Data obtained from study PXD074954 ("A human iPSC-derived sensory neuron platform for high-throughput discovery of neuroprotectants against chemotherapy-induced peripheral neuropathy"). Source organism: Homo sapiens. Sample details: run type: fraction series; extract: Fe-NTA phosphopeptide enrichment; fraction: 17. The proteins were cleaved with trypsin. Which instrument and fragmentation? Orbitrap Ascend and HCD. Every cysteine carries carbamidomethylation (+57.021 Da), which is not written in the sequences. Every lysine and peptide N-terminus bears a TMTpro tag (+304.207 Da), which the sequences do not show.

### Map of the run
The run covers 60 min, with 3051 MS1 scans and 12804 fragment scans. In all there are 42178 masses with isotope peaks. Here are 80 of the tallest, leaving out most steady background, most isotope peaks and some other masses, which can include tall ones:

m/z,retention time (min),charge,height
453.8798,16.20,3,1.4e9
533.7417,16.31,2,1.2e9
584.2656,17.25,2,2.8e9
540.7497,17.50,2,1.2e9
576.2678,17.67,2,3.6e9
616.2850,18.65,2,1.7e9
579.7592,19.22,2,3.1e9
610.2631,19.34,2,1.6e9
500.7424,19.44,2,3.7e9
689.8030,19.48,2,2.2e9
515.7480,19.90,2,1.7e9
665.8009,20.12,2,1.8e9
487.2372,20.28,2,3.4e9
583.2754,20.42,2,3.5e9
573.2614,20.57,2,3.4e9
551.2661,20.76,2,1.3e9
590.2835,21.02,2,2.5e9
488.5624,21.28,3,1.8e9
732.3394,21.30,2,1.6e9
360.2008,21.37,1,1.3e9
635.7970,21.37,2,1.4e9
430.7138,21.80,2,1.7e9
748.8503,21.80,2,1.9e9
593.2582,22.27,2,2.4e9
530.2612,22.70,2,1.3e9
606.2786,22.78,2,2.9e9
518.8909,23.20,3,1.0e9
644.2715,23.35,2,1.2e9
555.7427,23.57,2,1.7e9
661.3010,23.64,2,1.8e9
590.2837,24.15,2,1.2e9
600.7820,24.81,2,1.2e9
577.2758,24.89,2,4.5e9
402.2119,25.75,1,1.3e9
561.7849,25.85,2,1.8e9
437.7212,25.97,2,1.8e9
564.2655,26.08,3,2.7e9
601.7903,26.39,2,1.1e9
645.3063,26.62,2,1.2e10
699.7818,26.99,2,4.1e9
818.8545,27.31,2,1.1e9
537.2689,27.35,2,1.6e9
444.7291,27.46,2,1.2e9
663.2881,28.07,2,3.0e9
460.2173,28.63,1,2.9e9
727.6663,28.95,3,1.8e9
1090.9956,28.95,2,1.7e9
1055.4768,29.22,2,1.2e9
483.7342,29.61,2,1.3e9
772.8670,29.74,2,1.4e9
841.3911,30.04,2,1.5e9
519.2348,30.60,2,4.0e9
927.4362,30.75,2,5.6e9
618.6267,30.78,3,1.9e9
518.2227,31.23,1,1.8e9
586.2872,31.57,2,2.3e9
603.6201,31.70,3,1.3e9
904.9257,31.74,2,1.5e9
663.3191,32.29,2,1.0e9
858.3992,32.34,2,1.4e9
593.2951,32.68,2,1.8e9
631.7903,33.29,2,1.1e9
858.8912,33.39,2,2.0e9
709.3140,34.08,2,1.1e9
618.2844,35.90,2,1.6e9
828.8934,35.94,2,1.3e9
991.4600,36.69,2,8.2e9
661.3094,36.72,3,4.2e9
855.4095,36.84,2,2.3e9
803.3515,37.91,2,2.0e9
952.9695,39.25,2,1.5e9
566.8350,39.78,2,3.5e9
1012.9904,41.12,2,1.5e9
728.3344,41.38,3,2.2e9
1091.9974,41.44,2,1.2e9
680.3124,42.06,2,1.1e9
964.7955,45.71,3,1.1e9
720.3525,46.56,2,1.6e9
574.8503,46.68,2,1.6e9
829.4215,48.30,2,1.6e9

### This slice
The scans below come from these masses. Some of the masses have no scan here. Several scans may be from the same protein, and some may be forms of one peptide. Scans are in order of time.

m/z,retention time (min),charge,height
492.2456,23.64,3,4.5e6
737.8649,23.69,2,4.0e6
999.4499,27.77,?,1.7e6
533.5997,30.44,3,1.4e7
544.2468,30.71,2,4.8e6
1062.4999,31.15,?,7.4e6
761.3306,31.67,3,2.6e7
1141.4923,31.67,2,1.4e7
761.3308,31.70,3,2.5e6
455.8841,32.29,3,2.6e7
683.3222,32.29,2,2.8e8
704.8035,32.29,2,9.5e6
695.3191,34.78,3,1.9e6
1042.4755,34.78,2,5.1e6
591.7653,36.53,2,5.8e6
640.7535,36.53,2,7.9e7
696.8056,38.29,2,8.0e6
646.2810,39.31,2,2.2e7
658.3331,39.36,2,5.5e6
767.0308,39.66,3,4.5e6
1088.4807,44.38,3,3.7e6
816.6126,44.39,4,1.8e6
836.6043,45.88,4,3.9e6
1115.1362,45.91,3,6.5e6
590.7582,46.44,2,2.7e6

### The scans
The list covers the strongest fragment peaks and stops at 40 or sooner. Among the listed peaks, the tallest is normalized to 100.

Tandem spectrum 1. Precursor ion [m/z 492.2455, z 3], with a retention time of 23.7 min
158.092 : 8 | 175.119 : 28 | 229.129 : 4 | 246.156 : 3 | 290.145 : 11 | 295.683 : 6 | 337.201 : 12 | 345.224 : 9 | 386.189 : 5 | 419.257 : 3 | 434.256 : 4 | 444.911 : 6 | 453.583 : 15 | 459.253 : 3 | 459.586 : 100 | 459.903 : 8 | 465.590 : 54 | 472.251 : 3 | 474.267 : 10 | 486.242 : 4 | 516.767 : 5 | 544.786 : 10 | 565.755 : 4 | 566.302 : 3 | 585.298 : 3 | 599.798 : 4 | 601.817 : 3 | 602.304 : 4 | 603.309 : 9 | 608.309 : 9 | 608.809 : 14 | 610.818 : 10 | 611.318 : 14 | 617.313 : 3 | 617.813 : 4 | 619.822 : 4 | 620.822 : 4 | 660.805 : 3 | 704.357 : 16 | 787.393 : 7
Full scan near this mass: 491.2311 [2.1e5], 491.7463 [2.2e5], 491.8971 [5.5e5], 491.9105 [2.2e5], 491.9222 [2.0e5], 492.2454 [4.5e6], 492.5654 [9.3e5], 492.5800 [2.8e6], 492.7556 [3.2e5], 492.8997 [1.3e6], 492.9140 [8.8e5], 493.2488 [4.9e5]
Peak identities: 175.119 y(1) +R, 246.156 y(2) +A, 345.224 y(3) +V, 474.267 y(4) +E, 603.309 y(5) +E, 704.357 y(6) +T, 434.256 b(1) +E, 295.683 b(2)²⁺ +R, 386.189 b(3)²⁺ +T[Phospho], 565.755 b(6)²⁺ +TEE, 158.092 y(1)-NH3, 229.129 y(2)-NH3, 585.298 y(5)-H2O, 787.393 y(7)-H3PO4, 472.251 y(8)-H3PO4²⁺, 337.201 b(3)-H3PO4²⁺, 516.767 b(6)-H3PO4²⁺, 566.302 b(7)-H3PO4²⁺, 601.817 b(8)-H3PO4²⁺, 459.586 precursor-H3PO4³⁺, 486.242 precursor-H2O³⁺
Suggested sequence: ERT[Phospho]TEEVAR
Confidence: 0.99
Protein: Nestin (NES, P48681)

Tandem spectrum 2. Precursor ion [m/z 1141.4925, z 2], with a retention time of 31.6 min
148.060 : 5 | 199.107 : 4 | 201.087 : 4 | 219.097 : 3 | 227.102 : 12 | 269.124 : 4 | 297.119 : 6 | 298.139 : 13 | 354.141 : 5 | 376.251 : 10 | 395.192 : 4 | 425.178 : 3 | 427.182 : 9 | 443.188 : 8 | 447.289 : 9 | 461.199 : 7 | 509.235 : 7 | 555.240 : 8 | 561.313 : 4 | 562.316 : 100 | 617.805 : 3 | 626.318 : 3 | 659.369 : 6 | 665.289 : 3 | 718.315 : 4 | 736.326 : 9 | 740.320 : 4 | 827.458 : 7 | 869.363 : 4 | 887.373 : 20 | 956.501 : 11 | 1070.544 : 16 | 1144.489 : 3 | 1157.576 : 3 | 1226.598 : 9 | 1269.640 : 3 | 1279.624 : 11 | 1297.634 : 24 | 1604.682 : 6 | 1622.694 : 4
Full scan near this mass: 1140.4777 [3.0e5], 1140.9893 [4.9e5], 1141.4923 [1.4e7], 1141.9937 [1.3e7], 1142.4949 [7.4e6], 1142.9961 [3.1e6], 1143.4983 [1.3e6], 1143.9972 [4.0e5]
Peak identities: 148.060 y(1) +E, 219.097 y(2) +A, 461.199 y(5) +QGG, 887.373 y(9), 376.251 b(1) +A, 447.289 b(2) +A, 562.316 b(3) +D, 659.369 b(4) +P, 827.458 b(6) +PA, 956.501 b(7) +E, 1070.544 b(8) +N, 1157.576 b(9) +S, 201.087 y(2)-H2O, 443.188 y(5)-H2O, 869.363 y(9)-H2O, 1622.694 y(17)-H3PO4, 1226.598 b(10)-H3PO4, 1297.634 b(11)-H3PO4, 1604.682 b(13)-NH3, 199.107 PE-CO internal, 227.102 PE internal, 298.139 PAE internal, 395.192 PPAE internal, 427.182 PEAE internal, 509.235 PPAEN internal, 555.240 PEAEQ internal
Suggested sequence: AADPPAENSS[Phospho]APEAEQGGAE
Confidence: 0.95
Protein: Y-box-binding protein 1 (YBX1, P67809)

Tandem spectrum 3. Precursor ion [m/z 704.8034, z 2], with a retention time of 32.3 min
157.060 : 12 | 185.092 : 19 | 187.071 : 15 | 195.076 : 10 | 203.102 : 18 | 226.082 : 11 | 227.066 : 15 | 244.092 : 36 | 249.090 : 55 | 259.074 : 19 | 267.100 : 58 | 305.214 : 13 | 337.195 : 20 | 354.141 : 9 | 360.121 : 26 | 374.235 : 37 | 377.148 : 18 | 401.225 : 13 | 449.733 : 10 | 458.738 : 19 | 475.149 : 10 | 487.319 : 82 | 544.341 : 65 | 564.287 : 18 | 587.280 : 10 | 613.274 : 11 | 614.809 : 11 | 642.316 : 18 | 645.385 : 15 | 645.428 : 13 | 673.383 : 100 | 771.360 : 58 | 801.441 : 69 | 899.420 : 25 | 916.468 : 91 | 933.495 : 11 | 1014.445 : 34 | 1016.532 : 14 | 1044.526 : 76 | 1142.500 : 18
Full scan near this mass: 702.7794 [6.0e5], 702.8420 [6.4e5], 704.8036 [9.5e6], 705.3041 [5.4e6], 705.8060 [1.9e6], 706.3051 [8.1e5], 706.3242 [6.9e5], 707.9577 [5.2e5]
Peak identities: 267.100 y(2) +M[Oxidation]T, 642.316 b(3) +S[Phospho]LG, 771.360 b(4) +E, 899.420 b(5) +Q, 1014.445 b(6) +D, 1142.500 b(7) +Q, 203.102 y(2)-CH4SO, 249.090 y(2)-H2O, 377.148 y(3)-H2O, 487.319 b(2)-H3PO4, 544.341 b(3)-H3PO4, 673.383 b(4)-H3PO4, 801.441 b(5)-H3PO4, 916.468 b(6)-H3PO4, 1044.526 b(7)-H3PO4, 187.071 GE internal, 244.092 QD internal, 305.214 whole tag
Suggested sequence: S[Phospho]LGEQDQM[Oxidation]T
Confidence: 0.99
Protein: Nestin (NES, P48681)

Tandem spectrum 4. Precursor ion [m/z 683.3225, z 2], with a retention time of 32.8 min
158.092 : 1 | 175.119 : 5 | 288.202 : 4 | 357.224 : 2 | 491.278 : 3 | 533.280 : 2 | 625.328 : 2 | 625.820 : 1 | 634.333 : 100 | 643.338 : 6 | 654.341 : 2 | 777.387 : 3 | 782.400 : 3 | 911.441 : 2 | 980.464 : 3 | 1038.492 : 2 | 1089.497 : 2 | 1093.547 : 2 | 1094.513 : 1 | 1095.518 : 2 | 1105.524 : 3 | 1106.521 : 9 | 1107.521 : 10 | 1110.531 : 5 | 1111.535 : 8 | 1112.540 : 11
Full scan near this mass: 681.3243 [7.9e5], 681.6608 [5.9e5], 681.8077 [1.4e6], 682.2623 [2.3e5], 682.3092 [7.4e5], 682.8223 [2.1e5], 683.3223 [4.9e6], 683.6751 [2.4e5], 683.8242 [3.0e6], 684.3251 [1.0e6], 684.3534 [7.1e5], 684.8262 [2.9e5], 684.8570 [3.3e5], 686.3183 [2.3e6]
Peak identities: 175.119 y(1) +R, 288.202 y(2) +L, 491.278 b(2) +GE, 654.341 b(3) +Y, 782.400 b(4) +Q, 911.441 b(5) +E, 158.092 y(1)-NH3, 357.224 y(3)-H3PO4, 777.387 y(6)-H3PO4, 980.464 b(6)-H3PO4, 1093.547 b(7)-H3PO4, 634.333 precursor-H3PO4²⁺
Suggested sequence: GEYQES[Phospho]LR
Confidence: 0.99
Protein: Nestin (NES, P48681)

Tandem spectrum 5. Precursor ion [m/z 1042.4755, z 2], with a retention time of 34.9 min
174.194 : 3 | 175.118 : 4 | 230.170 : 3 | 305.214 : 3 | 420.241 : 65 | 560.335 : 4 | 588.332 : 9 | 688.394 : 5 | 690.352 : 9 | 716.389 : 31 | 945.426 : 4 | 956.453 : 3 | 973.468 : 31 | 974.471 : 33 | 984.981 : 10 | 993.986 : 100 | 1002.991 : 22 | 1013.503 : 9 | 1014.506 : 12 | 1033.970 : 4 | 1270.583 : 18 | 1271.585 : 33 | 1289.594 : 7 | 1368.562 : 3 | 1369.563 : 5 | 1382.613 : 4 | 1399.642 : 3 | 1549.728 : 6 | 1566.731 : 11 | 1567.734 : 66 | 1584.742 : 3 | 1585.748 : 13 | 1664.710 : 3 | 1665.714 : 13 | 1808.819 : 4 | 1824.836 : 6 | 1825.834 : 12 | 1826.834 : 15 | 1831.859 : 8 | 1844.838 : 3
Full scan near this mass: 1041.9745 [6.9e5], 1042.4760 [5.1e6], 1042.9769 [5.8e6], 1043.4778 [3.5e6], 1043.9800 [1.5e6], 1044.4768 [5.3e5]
Peak identities: 175.118 y(1) +R, 690.352 y(7), 973.468 y(10) +PGE, 1368.562 y(13) +PMS[Phospho], 1664.710 y(16) +PAQ, 420.241 b(1) +D, 588.332 b(3) +PA, 716.389 b(4) +Q, 1270.583 y(13)-H3PO4, 1566.731 y(16)-H3PO4, 1013.503 b(7)-H3PO4, 560.335 a(3), 688.394 a(4), 1033.970 precursor-NH3²⁺, 305.214 whole tag, 974.471 y(10) isotope
Suggested sequence: DPAQPMS[Phospho]PGEATQSGAR
Confidence: 0.90
Protein: Myb-binding protein 1A (MYBBP1A, Q9BQG0)

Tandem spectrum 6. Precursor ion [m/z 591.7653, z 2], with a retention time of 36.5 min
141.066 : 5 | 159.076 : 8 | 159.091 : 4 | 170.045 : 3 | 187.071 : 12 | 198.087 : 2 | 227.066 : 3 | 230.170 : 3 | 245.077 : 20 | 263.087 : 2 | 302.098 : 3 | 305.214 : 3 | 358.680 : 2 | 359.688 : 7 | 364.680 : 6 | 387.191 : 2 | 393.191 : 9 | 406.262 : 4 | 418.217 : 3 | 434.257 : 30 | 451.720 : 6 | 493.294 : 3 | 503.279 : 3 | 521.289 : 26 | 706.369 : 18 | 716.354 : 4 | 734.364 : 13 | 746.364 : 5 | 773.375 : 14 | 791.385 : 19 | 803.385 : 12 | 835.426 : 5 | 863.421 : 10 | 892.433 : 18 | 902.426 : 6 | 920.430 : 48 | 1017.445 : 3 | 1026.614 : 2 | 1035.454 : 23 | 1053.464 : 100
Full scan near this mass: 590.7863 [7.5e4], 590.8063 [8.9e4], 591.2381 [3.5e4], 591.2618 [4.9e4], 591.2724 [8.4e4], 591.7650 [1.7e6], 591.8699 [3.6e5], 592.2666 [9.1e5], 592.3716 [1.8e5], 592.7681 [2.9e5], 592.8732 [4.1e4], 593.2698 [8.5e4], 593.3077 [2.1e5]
Peak identities: 263.087 y(2) +ED, 434.257 b(1) +E, 521.289 b(2) +S, 863.421 b(5) +WS[Dehydrated]S, 245.077 y(2)-H2O, 302.098 y(3)-H2O, 503.279 b(2)-H2O, 902.426 b(6)-H2O, 406.262 a(1), 493.294 a(2), 835.426 a(5), 159.091 immonium W, 305.214 whole tag
Suggested sequence: ESWS[Dehydrated]SGED
Confidence: 0.40
Not ruled out: ESWSS[Dehydrated]GED - 0.40; none of these - 0.20
Protein: Nestin (NES, P48681)

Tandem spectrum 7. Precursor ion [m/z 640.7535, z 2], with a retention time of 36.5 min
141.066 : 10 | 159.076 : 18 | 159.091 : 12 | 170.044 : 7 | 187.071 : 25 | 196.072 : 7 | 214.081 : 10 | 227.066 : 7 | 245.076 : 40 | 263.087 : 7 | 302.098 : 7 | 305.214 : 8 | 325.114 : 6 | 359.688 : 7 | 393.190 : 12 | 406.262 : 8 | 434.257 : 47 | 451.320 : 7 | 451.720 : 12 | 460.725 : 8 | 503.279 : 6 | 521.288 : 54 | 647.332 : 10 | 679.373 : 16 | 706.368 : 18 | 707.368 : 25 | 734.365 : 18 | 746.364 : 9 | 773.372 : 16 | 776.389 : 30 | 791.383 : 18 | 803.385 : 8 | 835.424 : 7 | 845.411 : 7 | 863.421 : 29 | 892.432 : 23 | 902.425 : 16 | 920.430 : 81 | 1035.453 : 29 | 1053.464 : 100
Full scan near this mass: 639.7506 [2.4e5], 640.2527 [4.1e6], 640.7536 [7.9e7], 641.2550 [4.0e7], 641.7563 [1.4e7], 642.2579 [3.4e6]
Peak identities: 263.087 y(2) +ED, 434.257 b(1) +E, 521.288 b(2) +S, 707.368 b(3) +W, 245.076 y(2)-H2O, 302.098 y(3)-H2O, 503.279 b(2)-H2O, 776.389 b(4)-H3PO4, 863.421 b(5)-H3PO4, 920.430 b(6)-H3PO4, 406.262 a(1), 679.373 a(3), 159.076 GE-CO internal, 187.071 GE internal, 159.091 immonium W, 305.214 whole tag
Suggested sequence: ESWS[Phospho]SGED
Confidence: 0.65
Not ruled out: ESWSS[Phospho]GED - 0.30
Protein: Nestin (NES, P48681)

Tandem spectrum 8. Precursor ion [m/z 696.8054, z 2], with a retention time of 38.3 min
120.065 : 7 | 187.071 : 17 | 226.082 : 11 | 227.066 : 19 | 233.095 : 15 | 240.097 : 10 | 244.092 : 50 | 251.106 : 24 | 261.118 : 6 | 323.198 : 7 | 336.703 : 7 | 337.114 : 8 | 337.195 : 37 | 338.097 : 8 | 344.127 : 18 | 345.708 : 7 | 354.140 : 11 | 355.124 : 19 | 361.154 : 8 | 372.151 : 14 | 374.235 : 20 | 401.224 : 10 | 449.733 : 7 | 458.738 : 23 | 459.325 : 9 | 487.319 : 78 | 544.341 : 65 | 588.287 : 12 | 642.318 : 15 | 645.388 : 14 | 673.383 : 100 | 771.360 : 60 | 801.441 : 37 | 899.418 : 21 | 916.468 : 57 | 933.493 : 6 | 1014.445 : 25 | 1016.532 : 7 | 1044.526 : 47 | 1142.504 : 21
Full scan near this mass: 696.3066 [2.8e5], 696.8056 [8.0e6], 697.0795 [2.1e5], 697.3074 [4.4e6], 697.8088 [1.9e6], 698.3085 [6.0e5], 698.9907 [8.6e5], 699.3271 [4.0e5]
Relative to scan 3, this peptide measures about 16.00 Da lighter. Shared peaks include scan 3's b(3), b(4), b(5), b(6) and b(7). Shifted by that mass: that scan's y(2) to 251.106.
Peak identities: 120.065 y(1) +T, 251.106 y(2) +M, 642.318 b(3) +S[Phospho]LG, 771.360 b(4) +E, 899.418 b(5) +Q, 1014.445 b(6) +D, 1142.504 b(7) +Q, 233.095 y(2)-H2O, 361.154 y(3)-H2O, 487.319 b(2)-H3PO4, 544.341 b(3)-H3PO4, 673.383 b(4)-H3PO4, 801.441 b(5)-H3PO4, 916.468 b(6)-H3PO4, 1044.526 b(7)-H3PO4, 187.071 GE internal, 244.092 QD internal, 372.151 QDQ internal
Suggested sequence: S[Phospho]LGEQDQMT
Confidence: 0.99
Protein: Nestin (NES, P48681)

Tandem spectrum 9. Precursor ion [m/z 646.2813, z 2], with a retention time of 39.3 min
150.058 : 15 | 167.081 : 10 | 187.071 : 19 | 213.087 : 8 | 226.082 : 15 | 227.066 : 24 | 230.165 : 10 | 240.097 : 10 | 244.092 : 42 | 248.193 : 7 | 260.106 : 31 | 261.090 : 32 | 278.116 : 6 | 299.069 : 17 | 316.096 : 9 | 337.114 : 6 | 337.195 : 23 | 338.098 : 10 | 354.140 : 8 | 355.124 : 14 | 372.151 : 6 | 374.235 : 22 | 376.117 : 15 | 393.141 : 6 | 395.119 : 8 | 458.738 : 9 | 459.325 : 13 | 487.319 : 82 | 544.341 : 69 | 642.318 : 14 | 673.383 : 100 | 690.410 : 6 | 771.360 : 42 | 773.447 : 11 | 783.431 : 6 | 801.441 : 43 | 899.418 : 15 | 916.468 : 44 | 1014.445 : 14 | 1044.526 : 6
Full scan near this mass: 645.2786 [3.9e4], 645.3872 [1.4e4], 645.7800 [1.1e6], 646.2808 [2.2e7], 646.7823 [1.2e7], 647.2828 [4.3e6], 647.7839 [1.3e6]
Against scan 8, the neutral mass is about 101.05 Da lighter. The peaks in common include scan 8's b(3), b(4), b(5) and b(6). Moved by the same mass: scan 8's y(2) to 150.058 (y(1) here).
Peak identities: 150.058 y(1) +M, 278.116 y(2) +Q, 393.141 y(3) +D, 642.318 b(3) +S[Phospho]LG, 771.360 b(4) +E, 899.418 b(5) +Q, 1014.445 b(6) +D, 260.106 y(2)-H2O, 261.090 y(2)-NH3, 376.117 y(3)-NH3, 487.319 b(2)-H3PO4, 544.341 b(3)-H3PO4, 673.383 b(4)-H3PO4, 801.441 b(5)-H3PO4, 916.468 b(6)-H3PO4, 1044.526 b(7)-H3PO4, 187.071 GE internal, 244.092 QD internal, 372.151 QDQ internal
Suggested sequence: S[Phospho]LGEQDQM
Confidence: 0.99
Protein: Nestin (NES, P48681)

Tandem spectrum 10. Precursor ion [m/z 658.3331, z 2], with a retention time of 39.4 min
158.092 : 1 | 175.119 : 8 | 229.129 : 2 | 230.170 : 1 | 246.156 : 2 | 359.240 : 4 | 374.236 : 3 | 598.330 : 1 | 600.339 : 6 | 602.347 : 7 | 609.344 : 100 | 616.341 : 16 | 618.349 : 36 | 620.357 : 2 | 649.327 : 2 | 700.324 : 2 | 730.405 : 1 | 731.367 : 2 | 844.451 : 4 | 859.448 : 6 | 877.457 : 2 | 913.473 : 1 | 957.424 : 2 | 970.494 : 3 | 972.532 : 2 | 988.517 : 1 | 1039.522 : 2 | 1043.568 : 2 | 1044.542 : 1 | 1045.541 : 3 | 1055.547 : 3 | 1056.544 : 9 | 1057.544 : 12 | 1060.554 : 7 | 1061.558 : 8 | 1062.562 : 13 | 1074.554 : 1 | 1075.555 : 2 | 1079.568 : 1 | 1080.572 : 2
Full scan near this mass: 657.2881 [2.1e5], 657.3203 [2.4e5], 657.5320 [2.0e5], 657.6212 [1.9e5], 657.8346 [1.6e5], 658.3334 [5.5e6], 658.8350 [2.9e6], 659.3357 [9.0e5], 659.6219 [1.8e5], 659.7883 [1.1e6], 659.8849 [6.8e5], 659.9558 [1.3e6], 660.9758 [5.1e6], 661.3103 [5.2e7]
Peak identities: 175.119 y(1) +R, 246.156 y(2) +A, 359.240 y(3) +I, 616.341 y(5) +QE, 731.367 y(6) +D, 844.451 y(7) +L, 700.324 b(3) +S[Phospho]LD, 957.424 b(5) +QE, 158.092 y(1)-NH3, 229.129 y(2)-NH3, 598.330 y(5)-H2O, 602.347 b(3)-H3PO4, 730.405 b(4)-H3PO4, 859.448 b(5)-H3PO4, 972.532 b(6)-H3PO4, 1043.568 b(7)-H3PO4, 609.344 precursor-H3PO4²⁺, 649.327 precursor-H2O²⁺
Suggested sequence: S[Phospho]LDQEIAR
Confidence: 0.99
Protein: Nestin (NES, P48681)

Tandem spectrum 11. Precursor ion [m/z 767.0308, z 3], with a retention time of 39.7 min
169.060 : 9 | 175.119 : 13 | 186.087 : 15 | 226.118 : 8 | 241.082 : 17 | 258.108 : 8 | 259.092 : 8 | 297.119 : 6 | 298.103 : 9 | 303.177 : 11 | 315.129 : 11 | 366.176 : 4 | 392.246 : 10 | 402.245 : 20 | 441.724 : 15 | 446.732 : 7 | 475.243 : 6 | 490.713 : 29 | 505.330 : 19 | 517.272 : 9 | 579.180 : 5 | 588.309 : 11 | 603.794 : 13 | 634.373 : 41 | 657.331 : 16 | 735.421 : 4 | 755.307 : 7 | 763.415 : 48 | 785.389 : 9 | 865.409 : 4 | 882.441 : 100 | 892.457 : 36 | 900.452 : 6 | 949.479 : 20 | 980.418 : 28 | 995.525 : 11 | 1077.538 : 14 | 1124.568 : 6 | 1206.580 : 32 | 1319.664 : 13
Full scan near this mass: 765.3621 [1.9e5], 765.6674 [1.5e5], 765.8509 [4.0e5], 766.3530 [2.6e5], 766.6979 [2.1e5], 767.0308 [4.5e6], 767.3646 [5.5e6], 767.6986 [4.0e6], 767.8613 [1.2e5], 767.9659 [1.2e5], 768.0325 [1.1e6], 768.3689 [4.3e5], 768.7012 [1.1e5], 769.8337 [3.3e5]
Peak identities: 175.119 y(1) +R, 303.177 y(2) +Q, 402.245 y(3) +V, 517.272 y(4) +D, 588.309 y(5) +A, 755.307 y(6) +S[Phospho], 980.418 y(8) +PQ, 490.713 y(8)²⁺, 392.246 b(1) +S, 505.330 b(2) +L, 634.373 b(3) +E, 763.415 b(4) +E, 892.457 b(5) +E, 949.479 b(6) +G, 1077.538 b(7) +Q, 1206.580 b(8) +E, 1319.664 b(9) +L, 657.331 y(6)-H3PO4, 785.389 y(7)-H3PO4, 882.441 y(8)-H3PO4, 441.724 y(8)-H3PO4²⁺, 995.525 y(9)-H3PO4, 1124.568 y(10)-H3PO4, 735.421 a(4), 186.087 GQ internal, 226.118 PQ internal, 241.082 EE-H2O internal, 258.108 QE internal, 259.092 EE internal, 297.119 EGQ-H2O internal, 315.129 EGQ internal, 579.180 PQS[Phospho]AD internal
Suggested sequence: SLEEEGQELPQS[Phospho]ADVQR
Confidence: 0.99
Protein: Nestin (NES, P48681)

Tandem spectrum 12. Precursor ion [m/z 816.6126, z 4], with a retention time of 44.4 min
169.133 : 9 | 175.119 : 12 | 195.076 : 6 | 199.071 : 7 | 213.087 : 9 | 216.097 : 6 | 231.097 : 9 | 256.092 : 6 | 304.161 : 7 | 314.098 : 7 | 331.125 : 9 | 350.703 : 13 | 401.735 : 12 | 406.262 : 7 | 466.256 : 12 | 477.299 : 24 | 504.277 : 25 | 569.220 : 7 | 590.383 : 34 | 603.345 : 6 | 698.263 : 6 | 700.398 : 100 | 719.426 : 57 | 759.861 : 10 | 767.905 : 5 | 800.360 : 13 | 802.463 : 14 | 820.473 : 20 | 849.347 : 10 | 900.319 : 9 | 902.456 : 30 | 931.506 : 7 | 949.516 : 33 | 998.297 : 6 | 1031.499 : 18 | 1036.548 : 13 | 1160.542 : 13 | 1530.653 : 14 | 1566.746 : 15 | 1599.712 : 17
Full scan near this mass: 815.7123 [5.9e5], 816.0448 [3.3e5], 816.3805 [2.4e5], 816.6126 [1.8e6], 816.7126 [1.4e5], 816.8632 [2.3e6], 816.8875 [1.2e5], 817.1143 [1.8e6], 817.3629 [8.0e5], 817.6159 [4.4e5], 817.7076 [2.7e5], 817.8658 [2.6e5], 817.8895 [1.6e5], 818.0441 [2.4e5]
Peak identities: 175.119 y(1) +R, 304.161 y(2) +E, 504.277 y(4) +SL, 603.345 y(5) +V, 700.398 y(6) +P, 350.703 y(6)²⁺, 902.456 y(8) +SD, 1031.499 y(9) +E, 1160.542 y(10) +E, 849.347 y(15)²⁺, 406.262 b(1) +T, 477.299 b(2) +A, 590.383 b(3) +L, 719.426 b(4) +E, 820.473 b(5) +T, 949.516 b(6) +E, 1036.548 b(7) +S, 1566.746 b(12), 1599.712 y(15)-H3PO4, 800.360 y(15)-H3PO4²⁺, 802.463 b(5)-H2O, 931.506 b(6)-H2O, 213.087 DP internal, 216.097 SQ internal, 231.097 ET internal, 331.125 SQD internal
Suggested sequence: TALETESQDSAEPSGS[Phospho]EEESDPVSLER
Confidence: 0.50
Not ruled out: TALETESQDSAEPS[Phospho]GSEEESDPVSLER - 0.45
Protein: Nestin (NES, P48681)

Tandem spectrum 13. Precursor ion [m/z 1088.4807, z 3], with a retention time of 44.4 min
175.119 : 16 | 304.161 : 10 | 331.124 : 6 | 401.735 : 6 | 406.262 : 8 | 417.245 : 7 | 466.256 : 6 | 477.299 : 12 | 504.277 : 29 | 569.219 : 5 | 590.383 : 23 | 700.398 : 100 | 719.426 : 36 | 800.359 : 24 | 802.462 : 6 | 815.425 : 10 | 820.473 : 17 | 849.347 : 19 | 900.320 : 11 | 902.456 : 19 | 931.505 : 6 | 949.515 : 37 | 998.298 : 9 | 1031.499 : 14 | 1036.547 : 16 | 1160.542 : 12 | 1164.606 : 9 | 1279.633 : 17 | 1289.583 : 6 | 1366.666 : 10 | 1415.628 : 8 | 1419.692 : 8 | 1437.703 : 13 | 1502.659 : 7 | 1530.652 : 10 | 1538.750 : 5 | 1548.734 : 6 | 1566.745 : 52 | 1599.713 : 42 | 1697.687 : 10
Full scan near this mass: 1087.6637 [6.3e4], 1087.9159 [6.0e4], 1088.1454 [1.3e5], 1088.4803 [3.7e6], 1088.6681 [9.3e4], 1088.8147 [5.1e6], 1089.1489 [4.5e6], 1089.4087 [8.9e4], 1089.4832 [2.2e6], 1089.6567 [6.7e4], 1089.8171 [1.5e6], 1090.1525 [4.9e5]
Peak identities: 175.119 y(1) +R, 304.161 y(2) +E, 417.245 y(3) +L, 504.277 y(4) +S, 700.398 y(6) +PV, 815.425 y(7) +D, 902.456 y(8) +S, 1031.499 y(9) +E, 1160.542 y(10) +E, 1289.583 y(11) +E, 1697.687 y(15), 849.347 y(15)²⁺, 406.262 b(1) +T, 477.299 b(2) +A, 590.383 b(3) +L, 719.426 b(4) +E, 820.473 b(5) +T, 949.515 b(6) +E, 1036.547 b(7) +S, 1164.606 b(8) +Q, 1279.633 b(9) +D, 1366.666 b(10) +S, 1437.703 b(11) +A, 1566.745 b(12) +E, 1415.628 y(13)-H3PO4, 1502.659 y(14)-H3PO4, 1599.713 y(15)-H3PO4, 800.359 y(15)-H3PO4²⁺, 802.462 b(5)-H2O, 931.505 b(6)-H2O, 1419.692 b(11)-H2O, 1548.734 b(12)-H2O, 1538.750 a(12), 331.124 SQD internal
Suggested sequence: TALETESQDSAEPSGS[Phospho]EEESDPVSLER
Confidence: 0.85
Not ruled out: TALETESQDSAEPS[Phospho]GSEEESDPVSLER - 0.10
Protein: Nestin (NES, P48681)

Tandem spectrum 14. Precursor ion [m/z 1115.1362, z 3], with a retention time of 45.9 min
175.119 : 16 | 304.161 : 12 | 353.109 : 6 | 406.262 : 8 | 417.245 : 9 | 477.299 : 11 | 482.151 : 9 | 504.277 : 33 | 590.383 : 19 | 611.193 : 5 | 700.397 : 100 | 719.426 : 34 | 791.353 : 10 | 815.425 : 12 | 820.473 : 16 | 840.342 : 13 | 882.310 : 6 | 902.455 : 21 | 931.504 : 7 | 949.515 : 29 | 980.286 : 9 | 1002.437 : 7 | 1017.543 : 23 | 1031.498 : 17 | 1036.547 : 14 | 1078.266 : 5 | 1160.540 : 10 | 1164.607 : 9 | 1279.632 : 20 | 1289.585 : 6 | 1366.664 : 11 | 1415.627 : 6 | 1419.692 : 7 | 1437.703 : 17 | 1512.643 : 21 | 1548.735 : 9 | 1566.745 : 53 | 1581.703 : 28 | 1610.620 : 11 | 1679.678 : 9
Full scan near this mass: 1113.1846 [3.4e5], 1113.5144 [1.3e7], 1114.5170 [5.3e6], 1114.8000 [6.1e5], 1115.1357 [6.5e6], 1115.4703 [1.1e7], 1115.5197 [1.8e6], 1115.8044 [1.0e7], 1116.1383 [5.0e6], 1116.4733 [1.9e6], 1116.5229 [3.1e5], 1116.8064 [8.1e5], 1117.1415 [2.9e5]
Against scan 13, this peptide measures about 79.97 Da heavier. Shared peaks include that scan's y(3), y(4), y(6), y(7), y(8), y(9), y(10) and y(11).
Peak identities: 175.119 y(1) +R, 304.161 y(2) +E, 417.245 y(3) +L, 504.277 y(4) +S, 700.397 y(6) +PV, 815.425 y(7) +D, 902.455 y(8) +S, 1031.498 y(9) +E, 1160.540 y(10) +E, 1289.585 y(11) +E, 406.262 b(1) +T, 477.299 b(2) +A, 590.383 b(3) +L, 719.426 b(4) +E, 820.473 b(5) +T, 949.515 b(6) +E, 1036.547 b(7) +S, 1164.607 b(8) +Q, 1279.632 b(9) +D, 1366.664 b(10) +S, 1437.703 b(11) +A, 1566.745 b(12) +E, 1415.627 y(13)-H3PO4, 1679.678 y(15)-H3PO4, 840.342 y(15)-H3PO4²⁺, 931.504 b(6)-H2O, 1419.692 b(11)-H2O, 1548.735 b(12)-H2O
Suggested sequence: TALETESQDSAEPS[Phospho]GS[Phospho]EEESDPVSLER
Confidence: 0.99
Protein: Nestin (NES, P48681)

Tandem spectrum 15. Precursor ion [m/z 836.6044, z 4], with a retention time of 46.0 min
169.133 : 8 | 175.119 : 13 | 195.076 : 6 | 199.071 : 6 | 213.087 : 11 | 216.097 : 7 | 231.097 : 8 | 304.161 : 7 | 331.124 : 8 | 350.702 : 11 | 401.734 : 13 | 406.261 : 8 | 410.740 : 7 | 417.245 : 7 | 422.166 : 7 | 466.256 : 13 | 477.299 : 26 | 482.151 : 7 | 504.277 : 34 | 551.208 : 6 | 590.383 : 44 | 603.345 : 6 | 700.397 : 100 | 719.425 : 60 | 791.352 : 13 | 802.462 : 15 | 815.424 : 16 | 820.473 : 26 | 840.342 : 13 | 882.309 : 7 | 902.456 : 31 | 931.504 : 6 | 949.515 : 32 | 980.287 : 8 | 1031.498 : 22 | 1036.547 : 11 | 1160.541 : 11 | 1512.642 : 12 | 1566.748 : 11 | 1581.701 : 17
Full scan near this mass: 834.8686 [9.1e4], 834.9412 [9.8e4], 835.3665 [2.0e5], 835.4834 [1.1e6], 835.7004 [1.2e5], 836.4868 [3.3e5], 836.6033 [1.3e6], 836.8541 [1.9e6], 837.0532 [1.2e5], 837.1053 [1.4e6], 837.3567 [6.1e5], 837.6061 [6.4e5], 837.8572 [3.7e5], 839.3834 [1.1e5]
Same neutral mass as scan 14, at another charge and at about the same time. Recurring here: that scan's y(2), y(3), y(4), y(6), y(7), y(8), y(9) and y(10).
Peak identities: 175.119 y(1) +R, 304.161 y(2) +E, 417.245 y(3) +L, 504.277 y(4) +S, 603.345 y(5) +V, 700.397 y(6) +P, 350.702 y(6)²⁺, 815.424 y(7) +D, 902.456 y(8) +S, 1031.498 y(9) +E, 1160.541 y(10) +E, 406.261 b(1) +T, 477.299 b(2) +A, 590.383 b(3) +L, 719.425 b(4) +E, 820.473 b(5) +T, 949.515 b(6) +E, 1036.547 b(7) +S, 1566.748 b(12), 840.342 y(15)-H3PO4²⁺, 802.462 b(5)-H2O, 931.504 b(6)-H2O, 213.087 DP internal, 216.097 SQ internal, 231.097 ET internal, 331.124 SQD internal
Suggested sequence: TALETESQDSAEPS[Phospho]GS[Phospho]EEESDPVSLER
Confidence: 0.95
Protein: Nestin (NES, P48681)

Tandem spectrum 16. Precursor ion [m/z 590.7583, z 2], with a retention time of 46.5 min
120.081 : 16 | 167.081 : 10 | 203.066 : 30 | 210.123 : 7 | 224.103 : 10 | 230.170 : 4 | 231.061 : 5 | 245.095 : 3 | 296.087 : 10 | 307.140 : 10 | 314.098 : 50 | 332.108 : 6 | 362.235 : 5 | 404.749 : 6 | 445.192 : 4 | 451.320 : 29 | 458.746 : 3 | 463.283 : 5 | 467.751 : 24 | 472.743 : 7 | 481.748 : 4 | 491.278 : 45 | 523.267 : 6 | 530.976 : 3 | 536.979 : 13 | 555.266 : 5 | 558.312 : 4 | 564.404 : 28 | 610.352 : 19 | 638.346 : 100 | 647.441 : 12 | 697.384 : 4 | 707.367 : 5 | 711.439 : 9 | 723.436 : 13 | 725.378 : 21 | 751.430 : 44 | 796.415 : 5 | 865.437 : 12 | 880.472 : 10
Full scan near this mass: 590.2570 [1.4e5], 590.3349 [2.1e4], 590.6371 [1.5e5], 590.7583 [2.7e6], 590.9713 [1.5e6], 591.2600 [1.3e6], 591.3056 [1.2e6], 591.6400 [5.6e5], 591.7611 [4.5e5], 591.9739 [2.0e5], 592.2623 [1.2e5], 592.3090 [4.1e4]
Peak identities: 362.235 b(1) +G, 491.278 b(2) +E, 638.346 b(3) +F, 751.430 b(4) +L, 880.472 b(5) +E, 203.066 y(2)-H3PO4, 332.108 y(3)-H3PO4, 445.192 y(4)-H3PO4, 463.283 a(2), 610.352 a(3), 723.436 a(4), 120.081 immonium F
Suggested sequence: GEFLES[Phospho]D
Confidence: 0.98
Protein: Nestin (NES, P48681)

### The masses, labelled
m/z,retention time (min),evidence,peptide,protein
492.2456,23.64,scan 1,ERT[Phospho]TEEVAR,NES
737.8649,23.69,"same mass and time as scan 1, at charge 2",ERT[Phospho]TEEVAR,NES
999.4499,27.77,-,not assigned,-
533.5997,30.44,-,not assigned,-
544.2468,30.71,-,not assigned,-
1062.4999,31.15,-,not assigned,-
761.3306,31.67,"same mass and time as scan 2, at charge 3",AADPPAENSS[Phospho]APEAEQGGAE,YBX1
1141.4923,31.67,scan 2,AADPPAENSS[Phospho]APEAEQGGAE,YBX1
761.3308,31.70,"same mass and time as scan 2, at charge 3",AADPPAENSS[Phospho]APEAEQGGAE,YBX1
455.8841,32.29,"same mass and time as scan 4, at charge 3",GEYQES[Phospho]LR,NES
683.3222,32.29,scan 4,GEYQES[Phospho]LR,NES
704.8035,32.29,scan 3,S[Phospho]LGEQDQM[Oxidation]T,NES
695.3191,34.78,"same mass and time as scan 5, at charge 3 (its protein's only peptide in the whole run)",DPAQPMS[Phospho]PGEATQSGAR,MYBBP1A (rests on one peptide)
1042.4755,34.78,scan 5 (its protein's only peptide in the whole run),DPAQPMS[Phospho]PGEATQSGAR,MYBBP1A (rests on one peptide)
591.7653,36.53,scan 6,ESWS[Dehydrated]SGED (site uncertain),NES
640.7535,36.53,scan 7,ESWS[Phospho]SGED (site uncertain),NES
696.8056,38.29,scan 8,S[Phospho]LGEQDQMT,NES
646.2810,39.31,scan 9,S[Phospho]LGEQDQM,NES
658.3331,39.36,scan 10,S[Phospho]LDQEIAR,NES
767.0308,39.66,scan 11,SLEEEGQELPQS[Phospho]ADVQR,NES
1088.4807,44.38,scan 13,TALETESQDSAEPSGS[Phospho]EEESDPVSLER (site uncertain),NES
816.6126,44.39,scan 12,TALETESQDSAEPSGS[Phospho]EEESDPVSLER (site uncertain),NES
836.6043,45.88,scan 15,TALETESQDSAEPS[Phospho]GS[Phospho]EEESDPVSLER,NES
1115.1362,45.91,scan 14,TALETESQDSAEPS[Phospho]GS[Phospho]EEESDPVSLER,NES
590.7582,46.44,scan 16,GEFLES[Phospho]D,NES

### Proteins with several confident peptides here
- Scans 1, 3, 4, 6, 7, 8, 9, 10, 11, 12, 13, 14, 15 and 16: 9 peptides of Nestin (NES, P48681). These scans cover residues 103-111, 768-776, 790-797, 926-950, 1455-1461, 1483-1509 and 1614-1621 of its 1621 residues.